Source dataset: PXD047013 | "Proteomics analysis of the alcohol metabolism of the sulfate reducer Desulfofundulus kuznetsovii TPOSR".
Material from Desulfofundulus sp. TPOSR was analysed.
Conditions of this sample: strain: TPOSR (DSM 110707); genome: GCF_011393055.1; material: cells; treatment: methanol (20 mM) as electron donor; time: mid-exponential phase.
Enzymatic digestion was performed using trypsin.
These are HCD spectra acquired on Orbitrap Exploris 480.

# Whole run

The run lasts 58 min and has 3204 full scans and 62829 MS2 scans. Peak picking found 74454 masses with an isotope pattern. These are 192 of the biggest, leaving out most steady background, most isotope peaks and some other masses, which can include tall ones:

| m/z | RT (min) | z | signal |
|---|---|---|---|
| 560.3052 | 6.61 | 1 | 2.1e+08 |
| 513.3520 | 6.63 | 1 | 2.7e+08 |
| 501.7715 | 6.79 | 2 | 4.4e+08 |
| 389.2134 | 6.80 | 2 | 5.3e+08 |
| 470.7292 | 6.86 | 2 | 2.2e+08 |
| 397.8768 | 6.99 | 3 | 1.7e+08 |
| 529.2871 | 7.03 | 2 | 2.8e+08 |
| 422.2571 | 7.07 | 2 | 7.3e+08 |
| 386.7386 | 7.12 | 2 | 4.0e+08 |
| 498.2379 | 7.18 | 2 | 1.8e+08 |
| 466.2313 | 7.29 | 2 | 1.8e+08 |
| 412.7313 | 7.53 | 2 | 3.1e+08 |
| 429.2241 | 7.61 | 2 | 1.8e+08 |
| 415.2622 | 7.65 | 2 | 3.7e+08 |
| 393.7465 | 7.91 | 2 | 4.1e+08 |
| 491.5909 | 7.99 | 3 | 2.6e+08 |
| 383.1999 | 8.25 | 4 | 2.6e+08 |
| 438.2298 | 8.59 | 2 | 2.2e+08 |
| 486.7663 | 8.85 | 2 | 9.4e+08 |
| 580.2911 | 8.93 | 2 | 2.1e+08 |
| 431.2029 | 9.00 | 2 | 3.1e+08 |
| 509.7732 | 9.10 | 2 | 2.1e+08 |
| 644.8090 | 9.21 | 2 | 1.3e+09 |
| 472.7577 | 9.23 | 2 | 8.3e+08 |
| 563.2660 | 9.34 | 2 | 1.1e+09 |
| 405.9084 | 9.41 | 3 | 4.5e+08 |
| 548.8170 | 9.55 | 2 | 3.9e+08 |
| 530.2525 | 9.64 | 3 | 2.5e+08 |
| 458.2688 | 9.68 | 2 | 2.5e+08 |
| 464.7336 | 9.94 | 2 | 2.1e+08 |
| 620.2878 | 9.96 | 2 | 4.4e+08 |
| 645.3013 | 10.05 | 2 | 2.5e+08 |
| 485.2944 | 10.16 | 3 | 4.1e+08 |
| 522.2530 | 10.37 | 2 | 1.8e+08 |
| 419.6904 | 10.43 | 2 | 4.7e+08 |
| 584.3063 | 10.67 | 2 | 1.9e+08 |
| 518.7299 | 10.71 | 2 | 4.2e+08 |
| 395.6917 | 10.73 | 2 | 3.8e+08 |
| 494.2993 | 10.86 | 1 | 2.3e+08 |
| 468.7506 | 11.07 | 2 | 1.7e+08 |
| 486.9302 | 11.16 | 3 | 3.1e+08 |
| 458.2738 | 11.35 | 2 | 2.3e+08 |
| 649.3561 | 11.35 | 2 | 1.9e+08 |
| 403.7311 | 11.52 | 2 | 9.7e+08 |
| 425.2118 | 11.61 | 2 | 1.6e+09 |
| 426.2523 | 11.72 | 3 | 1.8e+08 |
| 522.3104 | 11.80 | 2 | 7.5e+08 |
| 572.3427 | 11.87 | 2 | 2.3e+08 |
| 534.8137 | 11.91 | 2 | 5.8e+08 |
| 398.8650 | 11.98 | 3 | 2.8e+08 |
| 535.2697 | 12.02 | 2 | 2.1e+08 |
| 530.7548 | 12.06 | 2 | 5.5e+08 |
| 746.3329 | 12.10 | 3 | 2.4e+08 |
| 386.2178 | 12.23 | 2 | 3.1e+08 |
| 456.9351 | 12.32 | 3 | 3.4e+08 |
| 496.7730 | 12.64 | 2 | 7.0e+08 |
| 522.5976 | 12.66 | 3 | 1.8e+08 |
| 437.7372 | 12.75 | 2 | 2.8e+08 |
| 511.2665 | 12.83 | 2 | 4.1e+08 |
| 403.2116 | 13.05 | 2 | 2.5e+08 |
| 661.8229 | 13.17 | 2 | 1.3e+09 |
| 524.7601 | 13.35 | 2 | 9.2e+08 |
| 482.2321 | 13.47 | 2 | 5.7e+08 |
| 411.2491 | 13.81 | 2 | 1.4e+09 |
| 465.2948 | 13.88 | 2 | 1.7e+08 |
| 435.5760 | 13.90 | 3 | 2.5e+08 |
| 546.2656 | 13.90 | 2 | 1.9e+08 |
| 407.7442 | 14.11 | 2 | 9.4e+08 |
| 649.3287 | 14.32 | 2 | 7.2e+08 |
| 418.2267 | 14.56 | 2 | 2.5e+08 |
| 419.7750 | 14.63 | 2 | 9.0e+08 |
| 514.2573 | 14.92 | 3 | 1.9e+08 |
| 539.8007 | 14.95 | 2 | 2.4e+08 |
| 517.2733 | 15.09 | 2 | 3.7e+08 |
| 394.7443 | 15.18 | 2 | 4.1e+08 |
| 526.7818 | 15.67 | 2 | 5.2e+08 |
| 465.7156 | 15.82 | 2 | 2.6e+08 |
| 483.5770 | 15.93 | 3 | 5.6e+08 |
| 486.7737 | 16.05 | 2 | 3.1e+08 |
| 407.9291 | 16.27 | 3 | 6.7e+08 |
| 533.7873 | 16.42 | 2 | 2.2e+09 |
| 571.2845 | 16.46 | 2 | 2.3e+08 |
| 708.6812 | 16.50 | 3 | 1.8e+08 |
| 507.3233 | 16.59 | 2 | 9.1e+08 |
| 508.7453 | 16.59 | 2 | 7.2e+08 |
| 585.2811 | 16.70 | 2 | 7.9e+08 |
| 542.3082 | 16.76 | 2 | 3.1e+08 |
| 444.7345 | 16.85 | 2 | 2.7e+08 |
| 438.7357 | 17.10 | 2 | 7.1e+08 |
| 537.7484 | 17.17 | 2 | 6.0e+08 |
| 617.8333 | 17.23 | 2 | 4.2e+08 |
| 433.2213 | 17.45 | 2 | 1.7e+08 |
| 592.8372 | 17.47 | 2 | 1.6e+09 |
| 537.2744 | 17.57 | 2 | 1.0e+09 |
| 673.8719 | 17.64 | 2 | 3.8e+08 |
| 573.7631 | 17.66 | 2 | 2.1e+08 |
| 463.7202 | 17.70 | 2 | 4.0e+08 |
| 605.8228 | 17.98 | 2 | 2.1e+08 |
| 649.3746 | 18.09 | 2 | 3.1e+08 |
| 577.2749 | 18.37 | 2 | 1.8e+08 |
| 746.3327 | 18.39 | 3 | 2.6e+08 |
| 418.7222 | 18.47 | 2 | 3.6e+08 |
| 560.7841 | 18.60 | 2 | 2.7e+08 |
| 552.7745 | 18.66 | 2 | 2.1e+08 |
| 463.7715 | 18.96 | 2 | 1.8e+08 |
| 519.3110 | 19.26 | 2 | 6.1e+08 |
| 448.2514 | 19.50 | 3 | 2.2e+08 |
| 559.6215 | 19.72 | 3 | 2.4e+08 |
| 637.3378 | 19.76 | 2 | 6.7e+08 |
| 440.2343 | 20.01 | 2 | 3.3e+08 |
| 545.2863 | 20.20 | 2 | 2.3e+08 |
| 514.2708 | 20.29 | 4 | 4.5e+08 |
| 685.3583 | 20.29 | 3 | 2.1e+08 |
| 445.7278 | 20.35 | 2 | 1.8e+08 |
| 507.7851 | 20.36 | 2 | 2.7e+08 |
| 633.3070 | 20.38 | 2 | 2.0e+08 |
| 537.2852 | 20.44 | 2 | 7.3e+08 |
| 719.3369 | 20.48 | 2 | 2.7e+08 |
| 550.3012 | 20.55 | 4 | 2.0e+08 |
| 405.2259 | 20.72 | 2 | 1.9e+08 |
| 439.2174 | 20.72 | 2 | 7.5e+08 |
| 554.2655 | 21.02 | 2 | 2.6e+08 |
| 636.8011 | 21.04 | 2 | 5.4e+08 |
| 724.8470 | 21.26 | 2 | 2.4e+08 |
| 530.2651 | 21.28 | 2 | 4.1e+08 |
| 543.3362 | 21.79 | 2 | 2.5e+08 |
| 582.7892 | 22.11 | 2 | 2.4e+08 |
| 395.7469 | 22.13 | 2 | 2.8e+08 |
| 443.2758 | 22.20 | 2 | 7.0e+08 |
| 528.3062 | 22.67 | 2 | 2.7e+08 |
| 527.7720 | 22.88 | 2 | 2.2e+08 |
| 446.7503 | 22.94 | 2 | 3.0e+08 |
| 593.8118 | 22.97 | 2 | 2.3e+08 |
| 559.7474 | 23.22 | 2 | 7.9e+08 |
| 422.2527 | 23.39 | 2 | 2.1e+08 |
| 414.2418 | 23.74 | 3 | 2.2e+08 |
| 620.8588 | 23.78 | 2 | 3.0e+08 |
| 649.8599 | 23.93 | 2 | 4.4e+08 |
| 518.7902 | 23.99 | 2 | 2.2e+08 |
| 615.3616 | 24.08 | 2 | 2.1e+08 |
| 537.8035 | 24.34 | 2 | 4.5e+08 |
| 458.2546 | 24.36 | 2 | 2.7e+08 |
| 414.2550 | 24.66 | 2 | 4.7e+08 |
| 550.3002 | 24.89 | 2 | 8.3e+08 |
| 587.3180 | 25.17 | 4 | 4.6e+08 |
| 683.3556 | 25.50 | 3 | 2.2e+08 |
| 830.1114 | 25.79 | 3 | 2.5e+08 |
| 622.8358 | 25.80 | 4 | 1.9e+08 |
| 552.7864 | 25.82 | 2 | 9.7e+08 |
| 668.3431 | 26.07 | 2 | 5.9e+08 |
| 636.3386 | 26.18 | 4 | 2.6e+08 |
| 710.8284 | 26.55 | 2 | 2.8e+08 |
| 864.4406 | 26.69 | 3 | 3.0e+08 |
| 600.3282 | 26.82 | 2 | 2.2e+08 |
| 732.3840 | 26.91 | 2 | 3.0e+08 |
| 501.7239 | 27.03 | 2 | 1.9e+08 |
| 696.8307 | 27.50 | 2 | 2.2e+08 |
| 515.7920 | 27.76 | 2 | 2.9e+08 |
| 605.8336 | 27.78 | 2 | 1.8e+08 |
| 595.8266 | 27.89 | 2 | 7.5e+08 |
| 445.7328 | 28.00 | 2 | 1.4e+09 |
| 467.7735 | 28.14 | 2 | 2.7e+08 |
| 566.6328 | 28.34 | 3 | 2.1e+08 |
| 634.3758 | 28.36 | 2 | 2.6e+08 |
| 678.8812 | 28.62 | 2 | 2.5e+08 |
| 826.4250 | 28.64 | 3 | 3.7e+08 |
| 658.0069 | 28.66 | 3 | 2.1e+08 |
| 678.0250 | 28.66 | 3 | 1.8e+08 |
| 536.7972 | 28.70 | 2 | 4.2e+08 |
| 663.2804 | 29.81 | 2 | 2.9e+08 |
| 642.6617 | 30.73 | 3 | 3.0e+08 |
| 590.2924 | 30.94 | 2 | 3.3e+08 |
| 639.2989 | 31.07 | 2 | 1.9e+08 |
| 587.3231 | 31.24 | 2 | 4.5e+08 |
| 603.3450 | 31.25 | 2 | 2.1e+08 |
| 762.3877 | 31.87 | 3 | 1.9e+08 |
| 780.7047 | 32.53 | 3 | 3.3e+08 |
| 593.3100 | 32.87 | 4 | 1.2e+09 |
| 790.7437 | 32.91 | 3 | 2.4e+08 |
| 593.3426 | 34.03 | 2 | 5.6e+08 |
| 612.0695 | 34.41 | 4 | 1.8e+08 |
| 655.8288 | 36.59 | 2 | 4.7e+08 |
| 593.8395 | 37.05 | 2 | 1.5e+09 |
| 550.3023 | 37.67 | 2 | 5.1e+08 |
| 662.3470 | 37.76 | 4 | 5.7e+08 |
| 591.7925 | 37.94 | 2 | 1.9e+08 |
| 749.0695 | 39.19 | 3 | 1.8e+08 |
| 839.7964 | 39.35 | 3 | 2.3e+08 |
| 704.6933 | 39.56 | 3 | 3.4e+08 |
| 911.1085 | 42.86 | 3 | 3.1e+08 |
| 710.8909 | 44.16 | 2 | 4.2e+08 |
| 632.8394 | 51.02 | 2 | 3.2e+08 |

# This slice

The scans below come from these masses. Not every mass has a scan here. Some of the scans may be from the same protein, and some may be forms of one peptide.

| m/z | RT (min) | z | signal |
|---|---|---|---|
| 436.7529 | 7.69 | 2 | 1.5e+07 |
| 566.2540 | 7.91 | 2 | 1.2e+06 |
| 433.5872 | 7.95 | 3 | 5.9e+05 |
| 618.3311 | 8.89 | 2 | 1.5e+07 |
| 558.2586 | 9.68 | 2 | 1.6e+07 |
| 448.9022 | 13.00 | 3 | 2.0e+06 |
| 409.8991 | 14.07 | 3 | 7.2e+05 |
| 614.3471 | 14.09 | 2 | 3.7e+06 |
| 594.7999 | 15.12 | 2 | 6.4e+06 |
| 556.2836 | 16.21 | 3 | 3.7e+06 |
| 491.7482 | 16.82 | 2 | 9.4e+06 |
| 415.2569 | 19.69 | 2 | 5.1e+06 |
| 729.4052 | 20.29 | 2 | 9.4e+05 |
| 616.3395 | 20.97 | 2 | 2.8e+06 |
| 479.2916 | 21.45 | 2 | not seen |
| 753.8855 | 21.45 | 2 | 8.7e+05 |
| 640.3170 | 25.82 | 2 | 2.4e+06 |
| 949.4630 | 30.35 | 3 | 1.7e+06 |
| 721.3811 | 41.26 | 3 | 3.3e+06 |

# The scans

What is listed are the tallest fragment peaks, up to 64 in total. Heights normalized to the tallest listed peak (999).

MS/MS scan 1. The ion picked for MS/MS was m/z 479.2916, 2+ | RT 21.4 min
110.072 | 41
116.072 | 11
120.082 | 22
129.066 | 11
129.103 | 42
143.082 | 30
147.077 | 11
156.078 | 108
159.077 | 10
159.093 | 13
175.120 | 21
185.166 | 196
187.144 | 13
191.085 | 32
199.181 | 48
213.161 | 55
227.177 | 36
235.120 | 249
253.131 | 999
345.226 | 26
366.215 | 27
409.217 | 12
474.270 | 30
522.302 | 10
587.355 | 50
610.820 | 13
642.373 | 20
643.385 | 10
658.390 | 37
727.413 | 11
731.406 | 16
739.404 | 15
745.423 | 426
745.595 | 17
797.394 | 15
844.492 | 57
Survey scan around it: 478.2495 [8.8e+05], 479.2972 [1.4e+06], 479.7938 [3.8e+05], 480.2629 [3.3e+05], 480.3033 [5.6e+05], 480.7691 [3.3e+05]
Peaks accounted for: [(175.120, "y1"), (185.166, "a2"), (213.161, "b2"), (345.226, "y3"), (474.270, "y4"), (587.355, "y5"), (658.390, "y6"), (727.413, "y7-18"), (745.423, "y7"), (844.492, "y8")]
Peptide candidates:
* IVSAIEGIR 99%
Source protein: Hyperosmotically inducible protein (SAMN02745219_02319, A0A1M6IH66, Desulfofundulus thermosubterraneus)

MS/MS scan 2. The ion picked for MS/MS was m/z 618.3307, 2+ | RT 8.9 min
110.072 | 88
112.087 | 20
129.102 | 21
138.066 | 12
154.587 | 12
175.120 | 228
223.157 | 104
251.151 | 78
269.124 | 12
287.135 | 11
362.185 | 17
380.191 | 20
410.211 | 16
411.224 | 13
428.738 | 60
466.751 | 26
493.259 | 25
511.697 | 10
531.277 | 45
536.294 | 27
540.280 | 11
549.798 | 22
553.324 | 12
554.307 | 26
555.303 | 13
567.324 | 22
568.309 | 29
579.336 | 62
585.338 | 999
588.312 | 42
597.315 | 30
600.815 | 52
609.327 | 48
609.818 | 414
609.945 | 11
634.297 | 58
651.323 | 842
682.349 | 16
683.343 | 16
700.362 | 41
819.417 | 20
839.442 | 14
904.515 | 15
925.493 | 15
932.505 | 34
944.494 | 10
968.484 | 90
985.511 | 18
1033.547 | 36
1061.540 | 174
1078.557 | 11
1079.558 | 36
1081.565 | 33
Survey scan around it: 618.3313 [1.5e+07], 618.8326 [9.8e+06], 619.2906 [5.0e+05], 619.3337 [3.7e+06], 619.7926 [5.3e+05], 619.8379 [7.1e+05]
Peaks accounted for: [(110.072, "imm. H"), (112.087, "imm. R-17"), (175.120, "y1"), (223.157, "a2"), (251.151, "b2"), (287.135, "y2-17"), (362.185, "b3-18"), (380.191, "b3"), (410.211, "b7^2+"), (411.224, "int PALE"), (428.738, "y7^2+"), (466.751, "b8^2+"), (493.259, "y8^2+"), (531.277, "b9^2+"), (536.294, "b4"), (549.798, "y9^2+"), (567.324, "y5-18"), (568.309, "y5-17"), (585.338, "y5"), (609.327, "parent-18^2+"), (609.818, "parent-17^2+"), (634.297, "b5-17"), (651.323, "b5"), (682.349, "y6-18"), (683.343, "y6-17"), (700.362, "y6"), (819.417, "b7"), (839.442, "y7-17"), (932.505, "b8"), (968.484, "y8-17"), (985.511, "y8"), (1033.547, "a9"), (1061.540, "b9"), (1081.565, "y9-17")]
Peptide candidates:
* HIERDPALER 99%
Source protein: ATP-dependent Clp protease ATP-binding subunit ClpC (SAMN02745219_02750, A0A1M6JZ95, Desulfofundulus thermosubterraneus)

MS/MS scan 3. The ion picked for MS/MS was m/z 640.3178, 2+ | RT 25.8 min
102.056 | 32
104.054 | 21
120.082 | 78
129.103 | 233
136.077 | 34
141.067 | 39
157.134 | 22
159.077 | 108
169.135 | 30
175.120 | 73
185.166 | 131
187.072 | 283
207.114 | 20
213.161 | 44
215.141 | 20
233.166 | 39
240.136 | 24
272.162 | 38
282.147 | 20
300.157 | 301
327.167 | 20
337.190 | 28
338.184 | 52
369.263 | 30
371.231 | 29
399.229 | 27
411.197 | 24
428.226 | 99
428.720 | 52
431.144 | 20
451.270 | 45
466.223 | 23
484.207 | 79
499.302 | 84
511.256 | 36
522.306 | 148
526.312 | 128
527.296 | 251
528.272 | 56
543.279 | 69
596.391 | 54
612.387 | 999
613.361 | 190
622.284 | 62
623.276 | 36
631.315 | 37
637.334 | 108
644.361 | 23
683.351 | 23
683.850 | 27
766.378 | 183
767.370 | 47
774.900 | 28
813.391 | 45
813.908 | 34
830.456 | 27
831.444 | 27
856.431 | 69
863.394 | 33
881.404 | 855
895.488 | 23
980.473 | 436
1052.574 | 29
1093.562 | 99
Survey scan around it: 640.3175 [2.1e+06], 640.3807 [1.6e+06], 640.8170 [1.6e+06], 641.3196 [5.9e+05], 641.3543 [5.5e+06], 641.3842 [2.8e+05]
Peaks accounted for: [(102.056, "imm. E"), (136.077, "imm. Y"), (159.077, "a2"), (175.120, "y1"), (185.166, "int LV-28"), (187.072, "b2"), (213.161, "int LV"), (272.162, "a3"), (282.147, "b3-18"), (300.157, "b3"), (338.184, "y2"), (371.231, "a4"), (399.229, "b4"), (431.144, "int DEDA"), (451.270, "y3"), (522.306, "y4"), (631.315, "parent-18^2+"), (637.334, "y5"), (766.378, "y6"), (863.394, "y7-18"), (881.404, "y7"), (980.473, "y8"), (1093.562, "y9")]
Peptide candidates:
* GELVDEDALYR 99%
Source protein: D-3-phosphoglycerate dehydrogenase (SAMN02745219_01654, A0A1M6G6Z9, Desulfofundulus thermosubterraneus)

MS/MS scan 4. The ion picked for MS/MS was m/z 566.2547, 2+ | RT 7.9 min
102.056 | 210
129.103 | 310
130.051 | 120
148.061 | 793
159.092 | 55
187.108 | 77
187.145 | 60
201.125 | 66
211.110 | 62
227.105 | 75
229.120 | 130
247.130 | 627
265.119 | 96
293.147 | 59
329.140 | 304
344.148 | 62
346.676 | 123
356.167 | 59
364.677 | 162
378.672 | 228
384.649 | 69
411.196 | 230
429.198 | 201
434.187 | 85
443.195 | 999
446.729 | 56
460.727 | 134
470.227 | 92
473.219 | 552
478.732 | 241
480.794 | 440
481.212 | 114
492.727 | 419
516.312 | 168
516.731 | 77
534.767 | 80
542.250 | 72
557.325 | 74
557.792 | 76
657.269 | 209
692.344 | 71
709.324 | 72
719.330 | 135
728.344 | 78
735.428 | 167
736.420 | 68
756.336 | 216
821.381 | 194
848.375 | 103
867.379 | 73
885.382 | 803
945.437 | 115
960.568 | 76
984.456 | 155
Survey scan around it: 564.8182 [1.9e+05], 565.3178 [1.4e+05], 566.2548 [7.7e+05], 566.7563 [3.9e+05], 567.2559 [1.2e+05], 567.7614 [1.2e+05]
Peaks accounted for: [(102.056, "imm. E"), (130.051, "y1-18"), (148.061, "y1"), (229.120, "y2-18"), (247.130, "y2"), (329.140, "b5^2+"), (344.148, "int DVE"), (378.672, "b6^2+"), (434.187, "b7-18^2+"), (443.195, "b7^2+"), (492.727, "b8^2+"), (542.250, "b4"), (657.269, "b5"), (692.344, "b6-64"), (709.324, "y6-18"), (728.344, "a6"), (756.336, "b6"), (821.381, "b7-64"), (867.379, "b7-18"), (885.382, "b7"), (984.456, "b8")]
Peptide candidates:
* M(ox)KEHDVEVE 95%
Source protein: ATP-dependent Clp protease ATP-binding subunit ClpC (SAMN02745219_02750, A0A1M6JZ95, Desulfofundulus thermosubterraneus)

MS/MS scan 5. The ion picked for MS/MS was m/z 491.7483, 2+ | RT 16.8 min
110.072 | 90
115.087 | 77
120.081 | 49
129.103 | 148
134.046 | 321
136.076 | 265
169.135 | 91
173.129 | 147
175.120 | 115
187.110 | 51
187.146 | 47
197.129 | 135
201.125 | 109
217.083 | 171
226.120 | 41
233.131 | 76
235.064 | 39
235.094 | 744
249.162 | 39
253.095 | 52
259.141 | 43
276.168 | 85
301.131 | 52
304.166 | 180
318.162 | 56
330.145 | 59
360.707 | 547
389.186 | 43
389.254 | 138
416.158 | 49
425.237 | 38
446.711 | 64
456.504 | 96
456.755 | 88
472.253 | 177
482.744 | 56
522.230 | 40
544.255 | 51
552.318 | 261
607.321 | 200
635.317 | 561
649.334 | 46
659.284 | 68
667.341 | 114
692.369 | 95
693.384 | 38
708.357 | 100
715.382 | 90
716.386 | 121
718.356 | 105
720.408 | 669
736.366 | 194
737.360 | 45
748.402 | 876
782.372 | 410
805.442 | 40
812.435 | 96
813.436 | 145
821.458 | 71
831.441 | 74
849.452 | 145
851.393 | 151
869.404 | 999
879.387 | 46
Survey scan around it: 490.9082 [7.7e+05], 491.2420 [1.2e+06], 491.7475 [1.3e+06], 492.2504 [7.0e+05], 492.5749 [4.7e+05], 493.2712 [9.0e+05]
Peaks accounted for: [(134.046, "y1"), (136.076, "imm. Y"), (173.129, "a2"), (201.125, "b2"), (217.083, "y2-18"), (235.094, "y2"), (318.162, "b5^2+"), (472.253, "b4"), (482.744, "parent-18^2+"), (522.230, "int SDRY"), (607.321, "a5"), (635.317, "b5"), (649.334, "y5-18"), (667.341, "y5"), (720.408, "a6"), (748.402, "b6"), (782.372, "y6"), (821.458, "a7"), (831.441, "b7-18"), (849.452, "b7"), (851.393, "y7-18"), (869.404, "y7")]
Peptide candidates:
* LSDRYITD 99%
Source protein: ATP-dependent Clp protease ATP-binding subunit ClpC (SAMN02745219_02750, A0A1M6JZ95, Desulfofundulus thermosubterraneus)

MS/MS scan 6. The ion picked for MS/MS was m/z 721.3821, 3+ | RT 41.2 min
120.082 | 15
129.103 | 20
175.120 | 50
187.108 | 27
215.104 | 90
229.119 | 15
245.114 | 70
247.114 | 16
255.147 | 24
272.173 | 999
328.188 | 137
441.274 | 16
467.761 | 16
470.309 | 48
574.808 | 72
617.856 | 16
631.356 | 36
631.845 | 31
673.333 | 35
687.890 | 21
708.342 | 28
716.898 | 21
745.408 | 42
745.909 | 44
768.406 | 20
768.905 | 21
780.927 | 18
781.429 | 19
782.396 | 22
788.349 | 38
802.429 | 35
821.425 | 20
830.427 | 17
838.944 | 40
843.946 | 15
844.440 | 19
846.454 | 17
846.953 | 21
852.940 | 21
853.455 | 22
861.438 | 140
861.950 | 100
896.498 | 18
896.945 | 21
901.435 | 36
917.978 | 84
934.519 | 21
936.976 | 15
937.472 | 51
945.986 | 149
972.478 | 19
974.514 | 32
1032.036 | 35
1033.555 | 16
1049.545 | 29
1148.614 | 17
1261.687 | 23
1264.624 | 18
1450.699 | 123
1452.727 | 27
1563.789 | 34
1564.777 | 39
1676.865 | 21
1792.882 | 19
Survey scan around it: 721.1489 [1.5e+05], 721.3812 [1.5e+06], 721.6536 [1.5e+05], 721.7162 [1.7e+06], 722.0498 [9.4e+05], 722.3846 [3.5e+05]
Peaks accounted for: [(175.120, "y1"), (187.108, "a2"), (215.104, "b2"), (229.119, "int DL"), (255.147, "y2-17"), (272.173, "y2"), (328.188, "b3"), (441.274, "b4"), (574.808, "b10^2+"), (631.356, "b11^2+"), (673.333, "y6"), (687.890, "b12^2+"), (745.408, "b13^2+"), (745.909, "b13^2+ 13C"), (768.406, "y13^2+"), (768.905, "y13^2+ 13C"), (788.349, "y7"), (802.429, "b14^2+"), (843.946, "b15-18^2+"), (844.440, "b15-17^2+"), (861.438, "y15^2+"), (901.435, "y8"), (917.978, "y16^2+"), (936.976, "b17-18^2+"), (937.472, "b17-17^2+"), (945.986, "b17^2+"), (974.514, "y17^2+"), (1032.036, "y18^2+"), (1148.614, "b10"), (1261.687, "b11")]
Peptide candidates:
* VDLLGEIRHDILDNTADPR 99%
Source protein: precorrin-2 dehydrogenase (SAMN02745219_03065, A0A1M6L6T5, Desulfofundulus thermosubterraneus)

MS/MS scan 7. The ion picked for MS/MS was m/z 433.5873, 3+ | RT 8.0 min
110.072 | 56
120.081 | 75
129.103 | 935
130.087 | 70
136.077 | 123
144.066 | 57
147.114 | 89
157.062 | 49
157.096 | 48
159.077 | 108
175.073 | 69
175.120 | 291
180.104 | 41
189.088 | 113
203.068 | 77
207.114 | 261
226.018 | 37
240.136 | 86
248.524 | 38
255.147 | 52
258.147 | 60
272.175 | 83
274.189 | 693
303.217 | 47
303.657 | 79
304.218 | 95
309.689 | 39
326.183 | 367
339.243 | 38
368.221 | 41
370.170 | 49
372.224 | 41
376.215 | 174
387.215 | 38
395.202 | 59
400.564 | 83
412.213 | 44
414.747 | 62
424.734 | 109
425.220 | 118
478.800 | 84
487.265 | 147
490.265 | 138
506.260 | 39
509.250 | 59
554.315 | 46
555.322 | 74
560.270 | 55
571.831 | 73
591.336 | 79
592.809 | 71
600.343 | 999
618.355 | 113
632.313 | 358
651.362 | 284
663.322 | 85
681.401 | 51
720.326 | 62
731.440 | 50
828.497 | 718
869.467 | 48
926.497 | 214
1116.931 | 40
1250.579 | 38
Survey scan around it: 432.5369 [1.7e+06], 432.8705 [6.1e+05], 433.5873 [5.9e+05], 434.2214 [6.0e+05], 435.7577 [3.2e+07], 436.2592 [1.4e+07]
Peaks accounted for: [(129.103, "a2"), (157.096, "b2"), (175.120, "y1"), (240.136, "int EK-18"), (258.147, "int EK"), (274.189, "y2"), (339.243, "int KPI"), (400.564, "y11^3+"), (414.747, "y7^2+"), (478.800, "y8^2+"), (490.265, "y4"), (554.315, "b11-17^2+"), (571.831, "y10^2+"), (591.336, "y11-18^2+"), (600.343, "y11^2+"), (618.355, "y5"), (681.401, "b7"), (731.440, "y6"), (828.497, "y7")]
Peptide candidates:
* VGGEKPIKTDVR 99%
Source protein: Stage 0 sporulation protein A homolog (SAMN02745219_01164, A0A1M6EA75, Desulfofundulus thermosubterraneus)

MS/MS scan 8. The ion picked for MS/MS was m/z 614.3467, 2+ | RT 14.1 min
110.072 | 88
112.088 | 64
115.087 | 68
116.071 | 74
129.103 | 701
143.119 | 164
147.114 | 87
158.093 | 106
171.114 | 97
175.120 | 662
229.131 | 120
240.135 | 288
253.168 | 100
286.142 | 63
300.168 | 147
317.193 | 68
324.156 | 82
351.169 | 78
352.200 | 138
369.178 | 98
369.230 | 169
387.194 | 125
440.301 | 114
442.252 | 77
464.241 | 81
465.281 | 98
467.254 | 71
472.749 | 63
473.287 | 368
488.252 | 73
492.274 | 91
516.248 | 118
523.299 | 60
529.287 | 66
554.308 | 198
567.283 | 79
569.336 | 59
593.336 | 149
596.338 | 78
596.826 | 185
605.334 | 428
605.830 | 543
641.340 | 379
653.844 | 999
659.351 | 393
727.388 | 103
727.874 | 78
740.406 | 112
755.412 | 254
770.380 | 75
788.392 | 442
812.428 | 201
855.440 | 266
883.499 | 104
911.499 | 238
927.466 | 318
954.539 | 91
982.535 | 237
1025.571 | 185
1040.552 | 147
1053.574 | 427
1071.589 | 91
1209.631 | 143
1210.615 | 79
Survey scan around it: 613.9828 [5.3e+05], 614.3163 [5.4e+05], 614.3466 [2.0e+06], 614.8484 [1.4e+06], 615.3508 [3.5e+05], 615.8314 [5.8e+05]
Peaks accounted for: [(112.088, "imm. R-17"), (143.119, "a2"), (158.093, "y1-17"), (171.114, "b2"), (175.120, "y1"), (229.131, "y2-17"), (286.142, "int EGV"), (300.168, "y3-17"), (317.193, "y3"), (440.301, "b4"), (464.241, "y9-17^2+"), (472.749, "y9^2+"), (473.287, "y5"), (529.287, "y10^2+"), (569.336, "b5"), (605.334, "parent-18^2+"), (605.830, "parent-17^2+"), (641.340, "y7-18"), (659.351, "y7"), (755.412, "b7"), (770.380, "y8-18"), (788.392, "y8"), (812.428, "b8"), (883.499, "a9"), (911.499, "b9"), (927.466, "y9-17"), (954.539, "a10"), (982.535, "b10"), (1040.552, "y10-17"), (1053.574, "b11")]
Peptide candidates:
* GLIREGEGVAAR 99%
Source protein: ATP-dependent Clp protease ATP-binding subunit ClpC (SAMN02745219_02750, A0A1M6JZ95, Desulfofundulus thermosubterraneus)

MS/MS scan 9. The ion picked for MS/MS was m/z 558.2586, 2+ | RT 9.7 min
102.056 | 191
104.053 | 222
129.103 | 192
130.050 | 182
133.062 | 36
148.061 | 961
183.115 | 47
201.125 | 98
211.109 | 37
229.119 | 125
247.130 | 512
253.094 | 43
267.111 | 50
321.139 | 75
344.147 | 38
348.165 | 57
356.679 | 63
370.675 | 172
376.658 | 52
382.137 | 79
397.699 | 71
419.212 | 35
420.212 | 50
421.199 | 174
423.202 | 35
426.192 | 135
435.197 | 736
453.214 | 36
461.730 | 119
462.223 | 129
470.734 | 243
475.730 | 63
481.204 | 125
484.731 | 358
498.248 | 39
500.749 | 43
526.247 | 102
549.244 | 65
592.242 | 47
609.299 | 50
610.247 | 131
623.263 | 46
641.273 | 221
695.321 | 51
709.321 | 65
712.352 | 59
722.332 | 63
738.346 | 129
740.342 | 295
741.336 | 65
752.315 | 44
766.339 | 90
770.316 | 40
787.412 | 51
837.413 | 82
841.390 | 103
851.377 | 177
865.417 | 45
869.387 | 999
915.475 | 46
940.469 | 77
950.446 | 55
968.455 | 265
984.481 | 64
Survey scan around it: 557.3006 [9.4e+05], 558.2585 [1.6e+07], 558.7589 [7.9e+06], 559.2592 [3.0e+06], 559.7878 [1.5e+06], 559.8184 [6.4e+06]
Against scan 4, this peptide measures about 15.99 Da lighter. Shared peaks include that scan's y1 and y2. Moved by the same mass, divided by the ion's charge: scan 4's b4 to 526.247, b5 to 641.273, b5^2+ to 321.139, b6 to 740.342, b6^2+ to 370.675.
Peaks accounted for: [(102.056, "imm. E"), (104.053, "imm. M"), (130.050, "y1-18"), (148.061, "y1"), (229.119, "y2-18"), (247.130, "y2"), (253.094, "int HD"), (267.111, "int EH"), (321.139, "b5^2+"), (344.147, "int DVE"), (370.675, "b6^2+"), (382.137, "int EHD"), (426.192, "b7-18^2+"), (435.197, "b7^2+"), (475.730, "b8-18^2+"), (481.204, "int EHDV"), (484.731, "b8^2+"), (498.248, "a4"), (526.247, "b4"), (623.263, "b5-18"), (641.273, "b5"), (709.321, "y6-18"), (712.352, "a6"), (722.332, "b6-18"), (740.342, "b6"), (841.390, "a7"), (851.377, "b7-18"), (869.387, "b7"), (950.446, "b8-18"), (968.455, "b8")]
Peptide candidates:
* MKEHDVEVE 99%
Source protein: ATP-dependent Clp protease ATP-binding subunit ClpC (SAMN02745219_02750, A0A1M6JZ95, Desulfofundulus thermosubterraneus)

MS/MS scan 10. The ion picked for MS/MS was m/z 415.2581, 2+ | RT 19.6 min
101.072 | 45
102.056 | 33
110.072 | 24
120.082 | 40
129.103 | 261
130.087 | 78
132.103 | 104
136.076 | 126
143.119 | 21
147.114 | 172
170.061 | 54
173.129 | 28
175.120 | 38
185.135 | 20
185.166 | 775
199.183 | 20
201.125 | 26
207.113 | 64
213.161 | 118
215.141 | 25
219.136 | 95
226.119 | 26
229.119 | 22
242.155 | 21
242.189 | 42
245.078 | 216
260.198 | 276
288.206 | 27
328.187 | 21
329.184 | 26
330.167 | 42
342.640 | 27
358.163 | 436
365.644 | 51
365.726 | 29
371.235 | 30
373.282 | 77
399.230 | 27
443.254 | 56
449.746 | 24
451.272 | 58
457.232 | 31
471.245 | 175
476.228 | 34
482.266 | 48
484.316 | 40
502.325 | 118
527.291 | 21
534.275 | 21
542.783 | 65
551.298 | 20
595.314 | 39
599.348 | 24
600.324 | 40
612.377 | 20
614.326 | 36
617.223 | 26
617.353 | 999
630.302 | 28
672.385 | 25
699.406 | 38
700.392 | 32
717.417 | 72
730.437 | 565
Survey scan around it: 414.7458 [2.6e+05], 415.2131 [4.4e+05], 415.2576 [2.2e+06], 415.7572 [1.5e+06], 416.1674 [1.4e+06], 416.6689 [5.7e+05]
Peaks accounted for: [(102.056, "imm. E"), (129.103, "y1-18"), (130.087, "y1-17"), (147.114, "y1"), (185.166, "a2"), (201.125, "int ID-28"), (213.161, "b2"), (229.119, "int ID"), (242.189, "y2-18"), (245.078, "int DE"), (260.198, "y2"), (328.187, "b3"), (358.163, "int IDE"), (365.726, "y6^2+"), (373.282, "y3"), (457.232, "b4"), (471.245, "int IDEI"), (484.316, "y4-18"), (502.325, "y4"), (599.348, "y5-18"), (600.324, "y5-17"), (617.353, "y5"), (730.437, "y6")]
Peptide candidates:
* VIDEIIK 99%
Source protein: ATP-dependent Clp protease ATP-binding subunit ClpC (SAMN02745219_02750, A0A1M6JZ95, Desulfofundulus thermosubterraneus)

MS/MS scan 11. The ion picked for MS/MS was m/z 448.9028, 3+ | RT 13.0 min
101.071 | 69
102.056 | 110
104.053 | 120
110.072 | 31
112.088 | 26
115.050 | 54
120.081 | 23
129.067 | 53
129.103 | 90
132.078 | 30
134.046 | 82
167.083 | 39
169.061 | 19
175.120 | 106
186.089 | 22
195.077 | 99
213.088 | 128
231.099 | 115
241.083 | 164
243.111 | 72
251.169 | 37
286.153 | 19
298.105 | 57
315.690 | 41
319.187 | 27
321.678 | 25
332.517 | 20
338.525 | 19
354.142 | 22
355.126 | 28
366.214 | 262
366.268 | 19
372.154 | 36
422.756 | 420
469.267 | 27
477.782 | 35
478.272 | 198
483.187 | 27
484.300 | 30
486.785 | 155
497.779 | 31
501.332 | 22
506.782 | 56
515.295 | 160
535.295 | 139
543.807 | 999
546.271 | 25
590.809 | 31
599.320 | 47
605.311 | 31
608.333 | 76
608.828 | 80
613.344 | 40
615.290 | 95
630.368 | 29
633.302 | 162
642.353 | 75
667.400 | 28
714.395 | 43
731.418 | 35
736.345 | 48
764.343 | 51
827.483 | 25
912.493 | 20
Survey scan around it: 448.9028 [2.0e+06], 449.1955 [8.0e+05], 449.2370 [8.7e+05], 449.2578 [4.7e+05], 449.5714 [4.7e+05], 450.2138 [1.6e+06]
Peaks accounted for: [(101.071, "imm. Q"), (102.056, "a1"), (112.088, "imm. R-17"), (115.050, "int GG"), (175.120, "y1"), (186.089, "int GQ"), (231.099, "a2"), (241.083, "b2-18"), (243.111, "int GGQ"), (251.169, "y4^2+"), (298.105, "b3-18"), (315.690, "y5^2+"), (355.126, "b4-18"), (366.214, "y6^2+"), (372.154, "int EGGQ"), (422.756, "y7^2+"), (477.782, "y8-18^2+"), (478.272, "y8-17^2+"), (483.187, "b5-18"), (484.300, "y4-17"), (486.785, "y8^2+"), (501.332, "y4"), (506.782, "y9-17^2+"), (515.295, "y9^2+"), (535.295, "y10-17^2+"), (543.807, "y10^2+"), (599.320, "y11-18^2+"), (608.333, "y11^2+"), (613.344, "y5-17"), (630.368, "y5"), (714.395, "y6-17"), (731.418, "y6"), (827.483, "y7-17")]
Peptide candidates:
* EEGGQLTEAVRR 99%
Source protein: ATP-dependent Clp protease ATP-binding subunit ClpC (SAMN02745219_02750, A0A1M6JZ95, Desulfofundulus thermosubterraneus)

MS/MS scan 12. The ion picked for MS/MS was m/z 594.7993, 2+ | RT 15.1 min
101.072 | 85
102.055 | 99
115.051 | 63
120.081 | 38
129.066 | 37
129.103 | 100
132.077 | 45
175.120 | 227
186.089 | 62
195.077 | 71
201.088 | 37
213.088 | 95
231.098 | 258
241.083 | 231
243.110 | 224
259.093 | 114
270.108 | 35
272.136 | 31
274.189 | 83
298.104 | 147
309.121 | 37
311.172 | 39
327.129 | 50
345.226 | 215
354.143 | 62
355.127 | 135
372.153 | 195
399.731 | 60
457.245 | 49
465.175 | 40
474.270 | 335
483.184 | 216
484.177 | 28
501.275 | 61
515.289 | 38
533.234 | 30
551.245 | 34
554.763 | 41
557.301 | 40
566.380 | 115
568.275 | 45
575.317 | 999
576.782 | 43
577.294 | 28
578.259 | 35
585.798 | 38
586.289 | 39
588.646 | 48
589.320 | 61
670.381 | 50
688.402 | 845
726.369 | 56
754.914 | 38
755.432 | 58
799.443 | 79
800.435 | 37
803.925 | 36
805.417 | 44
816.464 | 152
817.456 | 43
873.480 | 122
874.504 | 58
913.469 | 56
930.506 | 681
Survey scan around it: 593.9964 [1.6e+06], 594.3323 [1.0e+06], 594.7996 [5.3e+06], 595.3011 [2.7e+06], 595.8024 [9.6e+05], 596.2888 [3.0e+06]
Relative to scan 11, the neutral mass is about 156.10 Da lighter. Shared peaks include scan 11's y1. Shifted by that mass: scan 11's y4 to 345.226 (y3 here), y5 to 474.270 (y4 here), y6 to 575.317 (y5 here).
Peaks accounted for: [(101.072, "imm. Q"), (102.055, "a1"), (115.051, "int GG"), (175.120, "y1"), (186.089, "int GQ"), (201.088, "int EA"), (231.098, "a2"), (241.083, "b2-18"), (243.110, "int GGQ"), (259.093, "b2"), (274.189, "y2"), (298.104, "b3-18"), (345.226, "y3"), (355.127, "b4-18"), (372.153, "int EGGQ"), (399.731, "y7-18^2+"), (457.245, "y4-17"), (474.270, "y4"), (483.184, "b5-18"), (575.317, "y5"), (585.798, "parent-18^2+"), (586.289, "parent-17^2+"), (688.402, "y6"), (799.443, "y7-17"), (816.464, "y7"), (873.480, "y8"), (930.506, "y9")]
Peptide candidates:
* EEGGQLTEAVR 99%
Source protein: ATP-dependent Clp protease ATP-binding subunit ClpC (SAMN02745219_02750, A0A1M6JZ95, Desulfofundulus thermosubterraneus)

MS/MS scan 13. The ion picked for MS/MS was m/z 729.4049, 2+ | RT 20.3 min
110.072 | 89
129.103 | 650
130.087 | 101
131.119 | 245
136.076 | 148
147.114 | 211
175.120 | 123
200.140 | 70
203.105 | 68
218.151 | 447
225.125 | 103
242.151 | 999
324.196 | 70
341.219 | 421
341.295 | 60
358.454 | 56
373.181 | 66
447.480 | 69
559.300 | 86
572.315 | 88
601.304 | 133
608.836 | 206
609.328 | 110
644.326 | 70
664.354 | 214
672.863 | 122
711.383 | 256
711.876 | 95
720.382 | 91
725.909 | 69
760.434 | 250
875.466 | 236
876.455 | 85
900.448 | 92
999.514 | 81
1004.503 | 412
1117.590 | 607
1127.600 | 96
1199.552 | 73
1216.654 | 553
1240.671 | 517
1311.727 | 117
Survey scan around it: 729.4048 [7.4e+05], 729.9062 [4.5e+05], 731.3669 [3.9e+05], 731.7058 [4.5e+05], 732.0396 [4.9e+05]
Peaks accounted for: [(129.103, "y1-18"), (130.087, "y1-17"), (147.114, "y1"), (200.140, "y2-18"), (218.151, "y2"), (225.125, "b2-17"), (242.151, "b2"), (324.196, "b3-17"), (341.219, "b3"), (559.300, "y10^2+"), (608.836, "y11^2+"), (664.354, "y12-17^2+"), (672.863, "y12^2+"), (760.434, "y7"), (875.466, "y8"), (1004.503, "y9"), (1117.590, "y10"), (1216.654, "y11"), (1240.671, "b11")]
Peptide candidates:
* LQVLEDGRLTDAK 99%
Source protein: ATP-dependent Clp protease ATP-binding subunit ClpC (SAMN02745219_02750, A0A1M6JZ95, Desulfofundulus thermosubterraneus)

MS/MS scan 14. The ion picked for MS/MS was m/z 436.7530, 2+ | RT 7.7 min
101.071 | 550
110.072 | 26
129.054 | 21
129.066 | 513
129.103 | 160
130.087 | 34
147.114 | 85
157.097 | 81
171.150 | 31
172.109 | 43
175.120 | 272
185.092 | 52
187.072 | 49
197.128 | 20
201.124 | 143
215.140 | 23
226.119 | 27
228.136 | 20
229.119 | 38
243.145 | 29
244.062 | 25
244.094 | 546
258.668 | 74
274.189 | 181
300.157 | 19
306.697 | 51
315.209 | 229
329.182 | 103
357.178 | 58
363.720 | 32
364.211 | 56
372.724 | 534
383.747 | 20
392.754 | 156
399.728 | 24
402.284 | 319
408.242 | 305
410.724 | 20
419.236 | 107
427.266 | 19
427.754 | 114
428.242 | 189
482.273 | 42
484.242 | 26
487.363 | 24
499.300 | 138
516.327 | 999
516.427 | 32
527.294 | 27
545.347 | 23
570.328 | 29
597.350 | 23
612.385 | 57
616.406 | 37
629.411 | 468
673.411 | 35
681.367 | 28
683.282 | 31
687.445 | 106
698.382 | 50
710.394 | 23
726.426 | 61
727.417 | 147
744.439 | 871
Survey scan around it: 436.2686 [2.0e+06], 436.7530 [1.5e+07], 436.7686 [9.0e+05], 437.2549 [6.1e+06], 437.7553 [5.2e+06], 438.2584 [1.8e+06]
Peaks accounted for: [(101.071, "a2"), (129.066, "b2"), (175.120, "y1"), (187.072, "int AD"), (201.124, "int DL-28"), (228.136, "int LN"), (229.119, "int DL"), (243.145, "int NK"), (244.094, "b3"), (258.668, "y4^2+"), (274.189, "y2"), (300.157, "int ADL"), (306.697, "y5-17^2+"), (315.209, "y5^2+"), (329.182, "a4"), (357.178, "b4"), (363.720, "y6-18^2+"), (364.211, "y6-17^2+"), (372.724, "y6^2+"), (399.728, "y7-17^2+"), (402.284, "y3"), (408.242, "y7^2+"), (428.242, "parent-17^2+"), (499.300, "y4-17"), (516.327, "y4"), (612.385, "y5-17"), (629.411, "y5"), (698.382, "b7"), (726.426, "y6-18"), (727.417, "y6-17"), (744.439, "y6")]
Peptide candidates:
* GADLNKVR 99%
Source protein: ATP-dependent Clp protease ATP-binding subunit ClpC (SAMN02745219_02750, A0A1M6JZ95, Desulfofundulus thermosubterraneus)

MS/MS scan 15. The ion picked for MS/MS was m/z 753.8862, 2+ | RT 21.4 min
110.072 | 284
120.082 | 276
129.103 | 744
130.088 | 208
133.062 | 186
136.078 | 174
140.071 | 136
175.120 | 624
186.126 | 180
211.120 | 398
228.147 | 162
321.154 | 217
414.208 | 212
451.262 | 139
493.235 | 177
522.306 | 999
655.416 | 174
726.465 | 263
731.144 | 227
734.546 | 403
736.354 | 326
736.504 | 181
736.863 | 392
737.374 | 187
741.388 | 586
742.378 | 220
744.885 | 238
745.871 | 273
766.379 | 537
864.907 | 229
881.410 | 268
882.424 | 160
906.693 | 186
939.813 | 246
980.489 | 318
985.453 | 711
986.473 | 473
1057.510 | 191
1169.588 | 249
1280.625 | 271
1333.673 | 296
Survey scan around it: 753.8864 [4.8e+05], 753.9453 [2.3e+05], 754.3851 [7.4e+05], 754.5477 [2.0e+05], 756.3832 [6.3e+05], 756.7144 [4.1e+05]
Relative to scan 3, this peptide measures about 227.14 Da heavier. The peaks in common include scan 3's y1, y3, y4, y6 and y7. Shifted by that mass: that scan's b2 to 414.208 (b4 here).
Peaks accounted for: [(136.078, "imm. Y"), (175.120, "y1"), (211.120, "b2-17"), (228.147, "b2"), (321.154, "y2-17"), (414.208, "b4"), (451.262, "y3"), (493.235, "b9^2+"), (522.306, "y4"), (741.388, "b7"), (744.885, "parent-18^2+"), (766.379, "y6"), (881.410, "y7"), (985.453, "b9"), (1169.588, "b11")]
Peptide candidates:
* ARGELVDEDALYR 99%
Source protein: D-3-phosphoglycerate dehydrogenase (SAMN02745219_01654, A0A1M6G6Z9, Desulfofundulus thermosubterraneus)

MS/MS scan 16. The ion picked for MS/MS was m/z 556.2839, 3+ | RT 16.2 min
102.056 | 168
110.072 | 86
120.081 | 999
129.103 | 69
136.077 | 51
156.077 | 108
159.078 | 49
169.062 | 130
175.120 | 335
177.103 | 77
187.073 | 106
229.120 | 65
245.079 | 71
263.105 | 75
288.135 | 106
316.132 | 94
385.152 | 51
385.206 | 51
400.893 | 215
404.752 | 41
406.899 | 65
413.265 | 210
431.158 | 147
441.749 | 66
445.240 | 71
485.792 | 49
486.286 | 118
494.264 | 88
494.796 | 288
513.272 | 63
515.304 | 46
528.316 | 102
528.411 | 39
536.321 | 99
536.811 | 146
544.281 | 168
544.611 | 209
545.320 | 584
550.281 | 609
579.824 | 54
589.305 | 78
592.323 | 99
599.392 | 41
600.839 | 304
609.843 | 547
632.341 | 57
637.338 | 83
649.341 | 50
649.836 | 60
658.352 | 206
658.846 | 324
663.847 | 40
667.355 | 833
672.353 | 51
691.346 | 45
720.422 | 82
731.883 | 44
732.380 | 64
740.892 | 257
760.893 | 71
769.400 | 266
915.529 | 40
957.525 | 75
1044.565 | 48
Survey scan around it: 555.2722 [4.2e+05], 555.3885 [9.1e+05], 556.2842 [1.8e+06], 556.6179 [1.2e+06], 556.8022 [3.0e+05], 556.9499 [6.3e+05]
Peaks accounted for: [(102.056, "a1"), (120.081, "imm. F"), (136.077, "imm. Y"), (159.078, "a2"), (169.062, "b2-18"), (175.120, "y1"), (187.073, "b2"), (245.079, "int DE"), (263.105, "int FD"), (316.132, "b3-18"), (404.752, "y7-17^2+"), (413.265, "y7^2+"), (431.158, "b4-18"), (445.240, "y11^3+"), (486.286, "y8-17^2+"), (494.264, "y12^3+"), (494.796, "y8^2+"), (513.272, "y13^3+"), (536.321, "y9-18^2+"), (536.811, "y9-17^2+"), (545.320, "y9^2+"), (550.281, "parent-18^3+"), (600.839, "y10-18^2+"), (609.843, "y10^2+"), (658.352, "y11-18^2+"), (658.846, "y11-17^2+"), (667.355, "y11^2+"), (731.883, "y12-18^2+"), (732.380, "y12-17^2+"), (740.892, "y12^2+"), (760.893, "y13-17^2+"), (769.400, "y13^2+")]
Peptide candidates:
* EGFDETYGARPLRR 99%
Source protein: ATP-dependent Clp protease ATP-binding subunit ClpC (SAMN02745219_02750, A0A1M6JZ95, Desulfofundulus thermosubterraneus)

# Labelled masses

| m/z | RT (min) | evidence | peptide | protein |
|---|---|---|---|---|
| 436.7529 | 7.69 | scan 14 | GADLNKVR | ATP-dependent Clp protease ATP-binding subunit ClpC (A0A1M6JZ95) |
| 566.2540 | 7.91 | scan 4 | M(ox)KEHDVEVE | ATP-dependent Clp protease ATP-binding subunit ClpC (A0A1M6JZ95) |
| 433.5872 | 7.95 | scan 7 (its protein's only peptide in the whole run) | VGGEKPIKTDVR | Stage 0 sporulation protein A homolog (A0A1M6EA75) (rests on one peptide) |
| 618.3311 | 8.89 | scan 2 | HIERDPALER | ATP-dependent Clp protease ATP-binding subunit ClpC (A0A1M6JZ95) |
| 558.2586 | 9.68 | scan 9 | MKEHDVEVE | ATP-dependent Clp protease ATP-binding subunit ClpC (A0A1M6JZ95) |
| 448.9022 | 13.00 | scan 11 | EEGGQLTEAVRR | ATP-dependent Clp protease ATP-binding subunit ClpC (A0A1M6JZ95) |
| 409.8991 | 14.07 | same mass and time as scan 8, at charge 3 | GLIREGEGVAAR | ATP-dependent Clp protease ATP-binding subunit ClpC (A0A1M6JZ95) |
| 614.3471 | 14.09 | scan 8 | GLIREGEGVAAR | ATP-dependent Clp protease ATP-binding subunit ClpC (A0A1M6JZ95) |
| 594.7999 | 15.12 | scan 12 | EEGGQLTEAVR | ATP-dependent Clp protease ATP-binding subunit ClpC (A0A1M6JZ95) |
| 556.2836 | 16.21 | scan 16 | EGFDETYGARPLRR | ATP-dependent Clp protease ATP-binding subunit ClpC (A0A1M6JZ95) |
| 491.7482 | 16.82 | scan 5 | LSDRYITD | ATP-dependent Clp protease ATP-binding subunit ClpC (A0A1M6JZ95) |
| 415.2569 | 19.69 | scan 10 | VIDEIIK | ATP-dependent Clp protease ATP-binding subunit ClpC (A0A1M6JZ95) |
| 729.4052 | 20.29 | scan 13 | LQVLEDGRLTDAK | ATP-dependent Clp protease ATP-binding subunit ClpC (A0A1M6JZ95) |
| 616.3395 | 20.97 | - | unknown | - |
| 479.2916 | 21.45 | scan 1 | IVSAIEGIR | Hyperosmotically inducible protein (A0A1M6IH66) |
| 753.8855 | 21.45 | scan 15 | ARGELVDEDALYR | D-3-phosphoglycerate dehydrogenase (A0A1M6G6Z9) |
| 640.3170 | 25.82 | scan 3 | GELVDEDALYR | D-3-phosphoglycerate dehydrogenase (A0A1M6G6Z9) |
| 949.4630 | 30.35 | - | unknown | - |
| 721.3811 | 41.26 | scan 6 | VDLLGEIRHDILDNTADPR | precorrin-2 dehydrogenase (A0A1M6L6T5) |

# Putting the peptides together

- Scans 2, 4, 5, 8, 9, 10, 11, 12, 13, 14 and 16: 10 peptides of ATP-dependent Clp protease ATP-binding subunit ClpC (SAMN02745219_02750, A0A1M6JZ95, Desulfofundulus thermosubterraneus). These scans cover residues 112-123, 129-136, 269-275, 328-337, 382-389, 602-613, 636-648, 740-748 and 760-773 of its 828 residues.
- Scans 3 and 15: 2 peptides of D-3-phosphoglycerate dehydrogenase (SAMN02745219_01654, A0A1M6G6Z9, Desulfofundulus thermosubterraneus). These scans cover residues 262-274 of its 348 residues.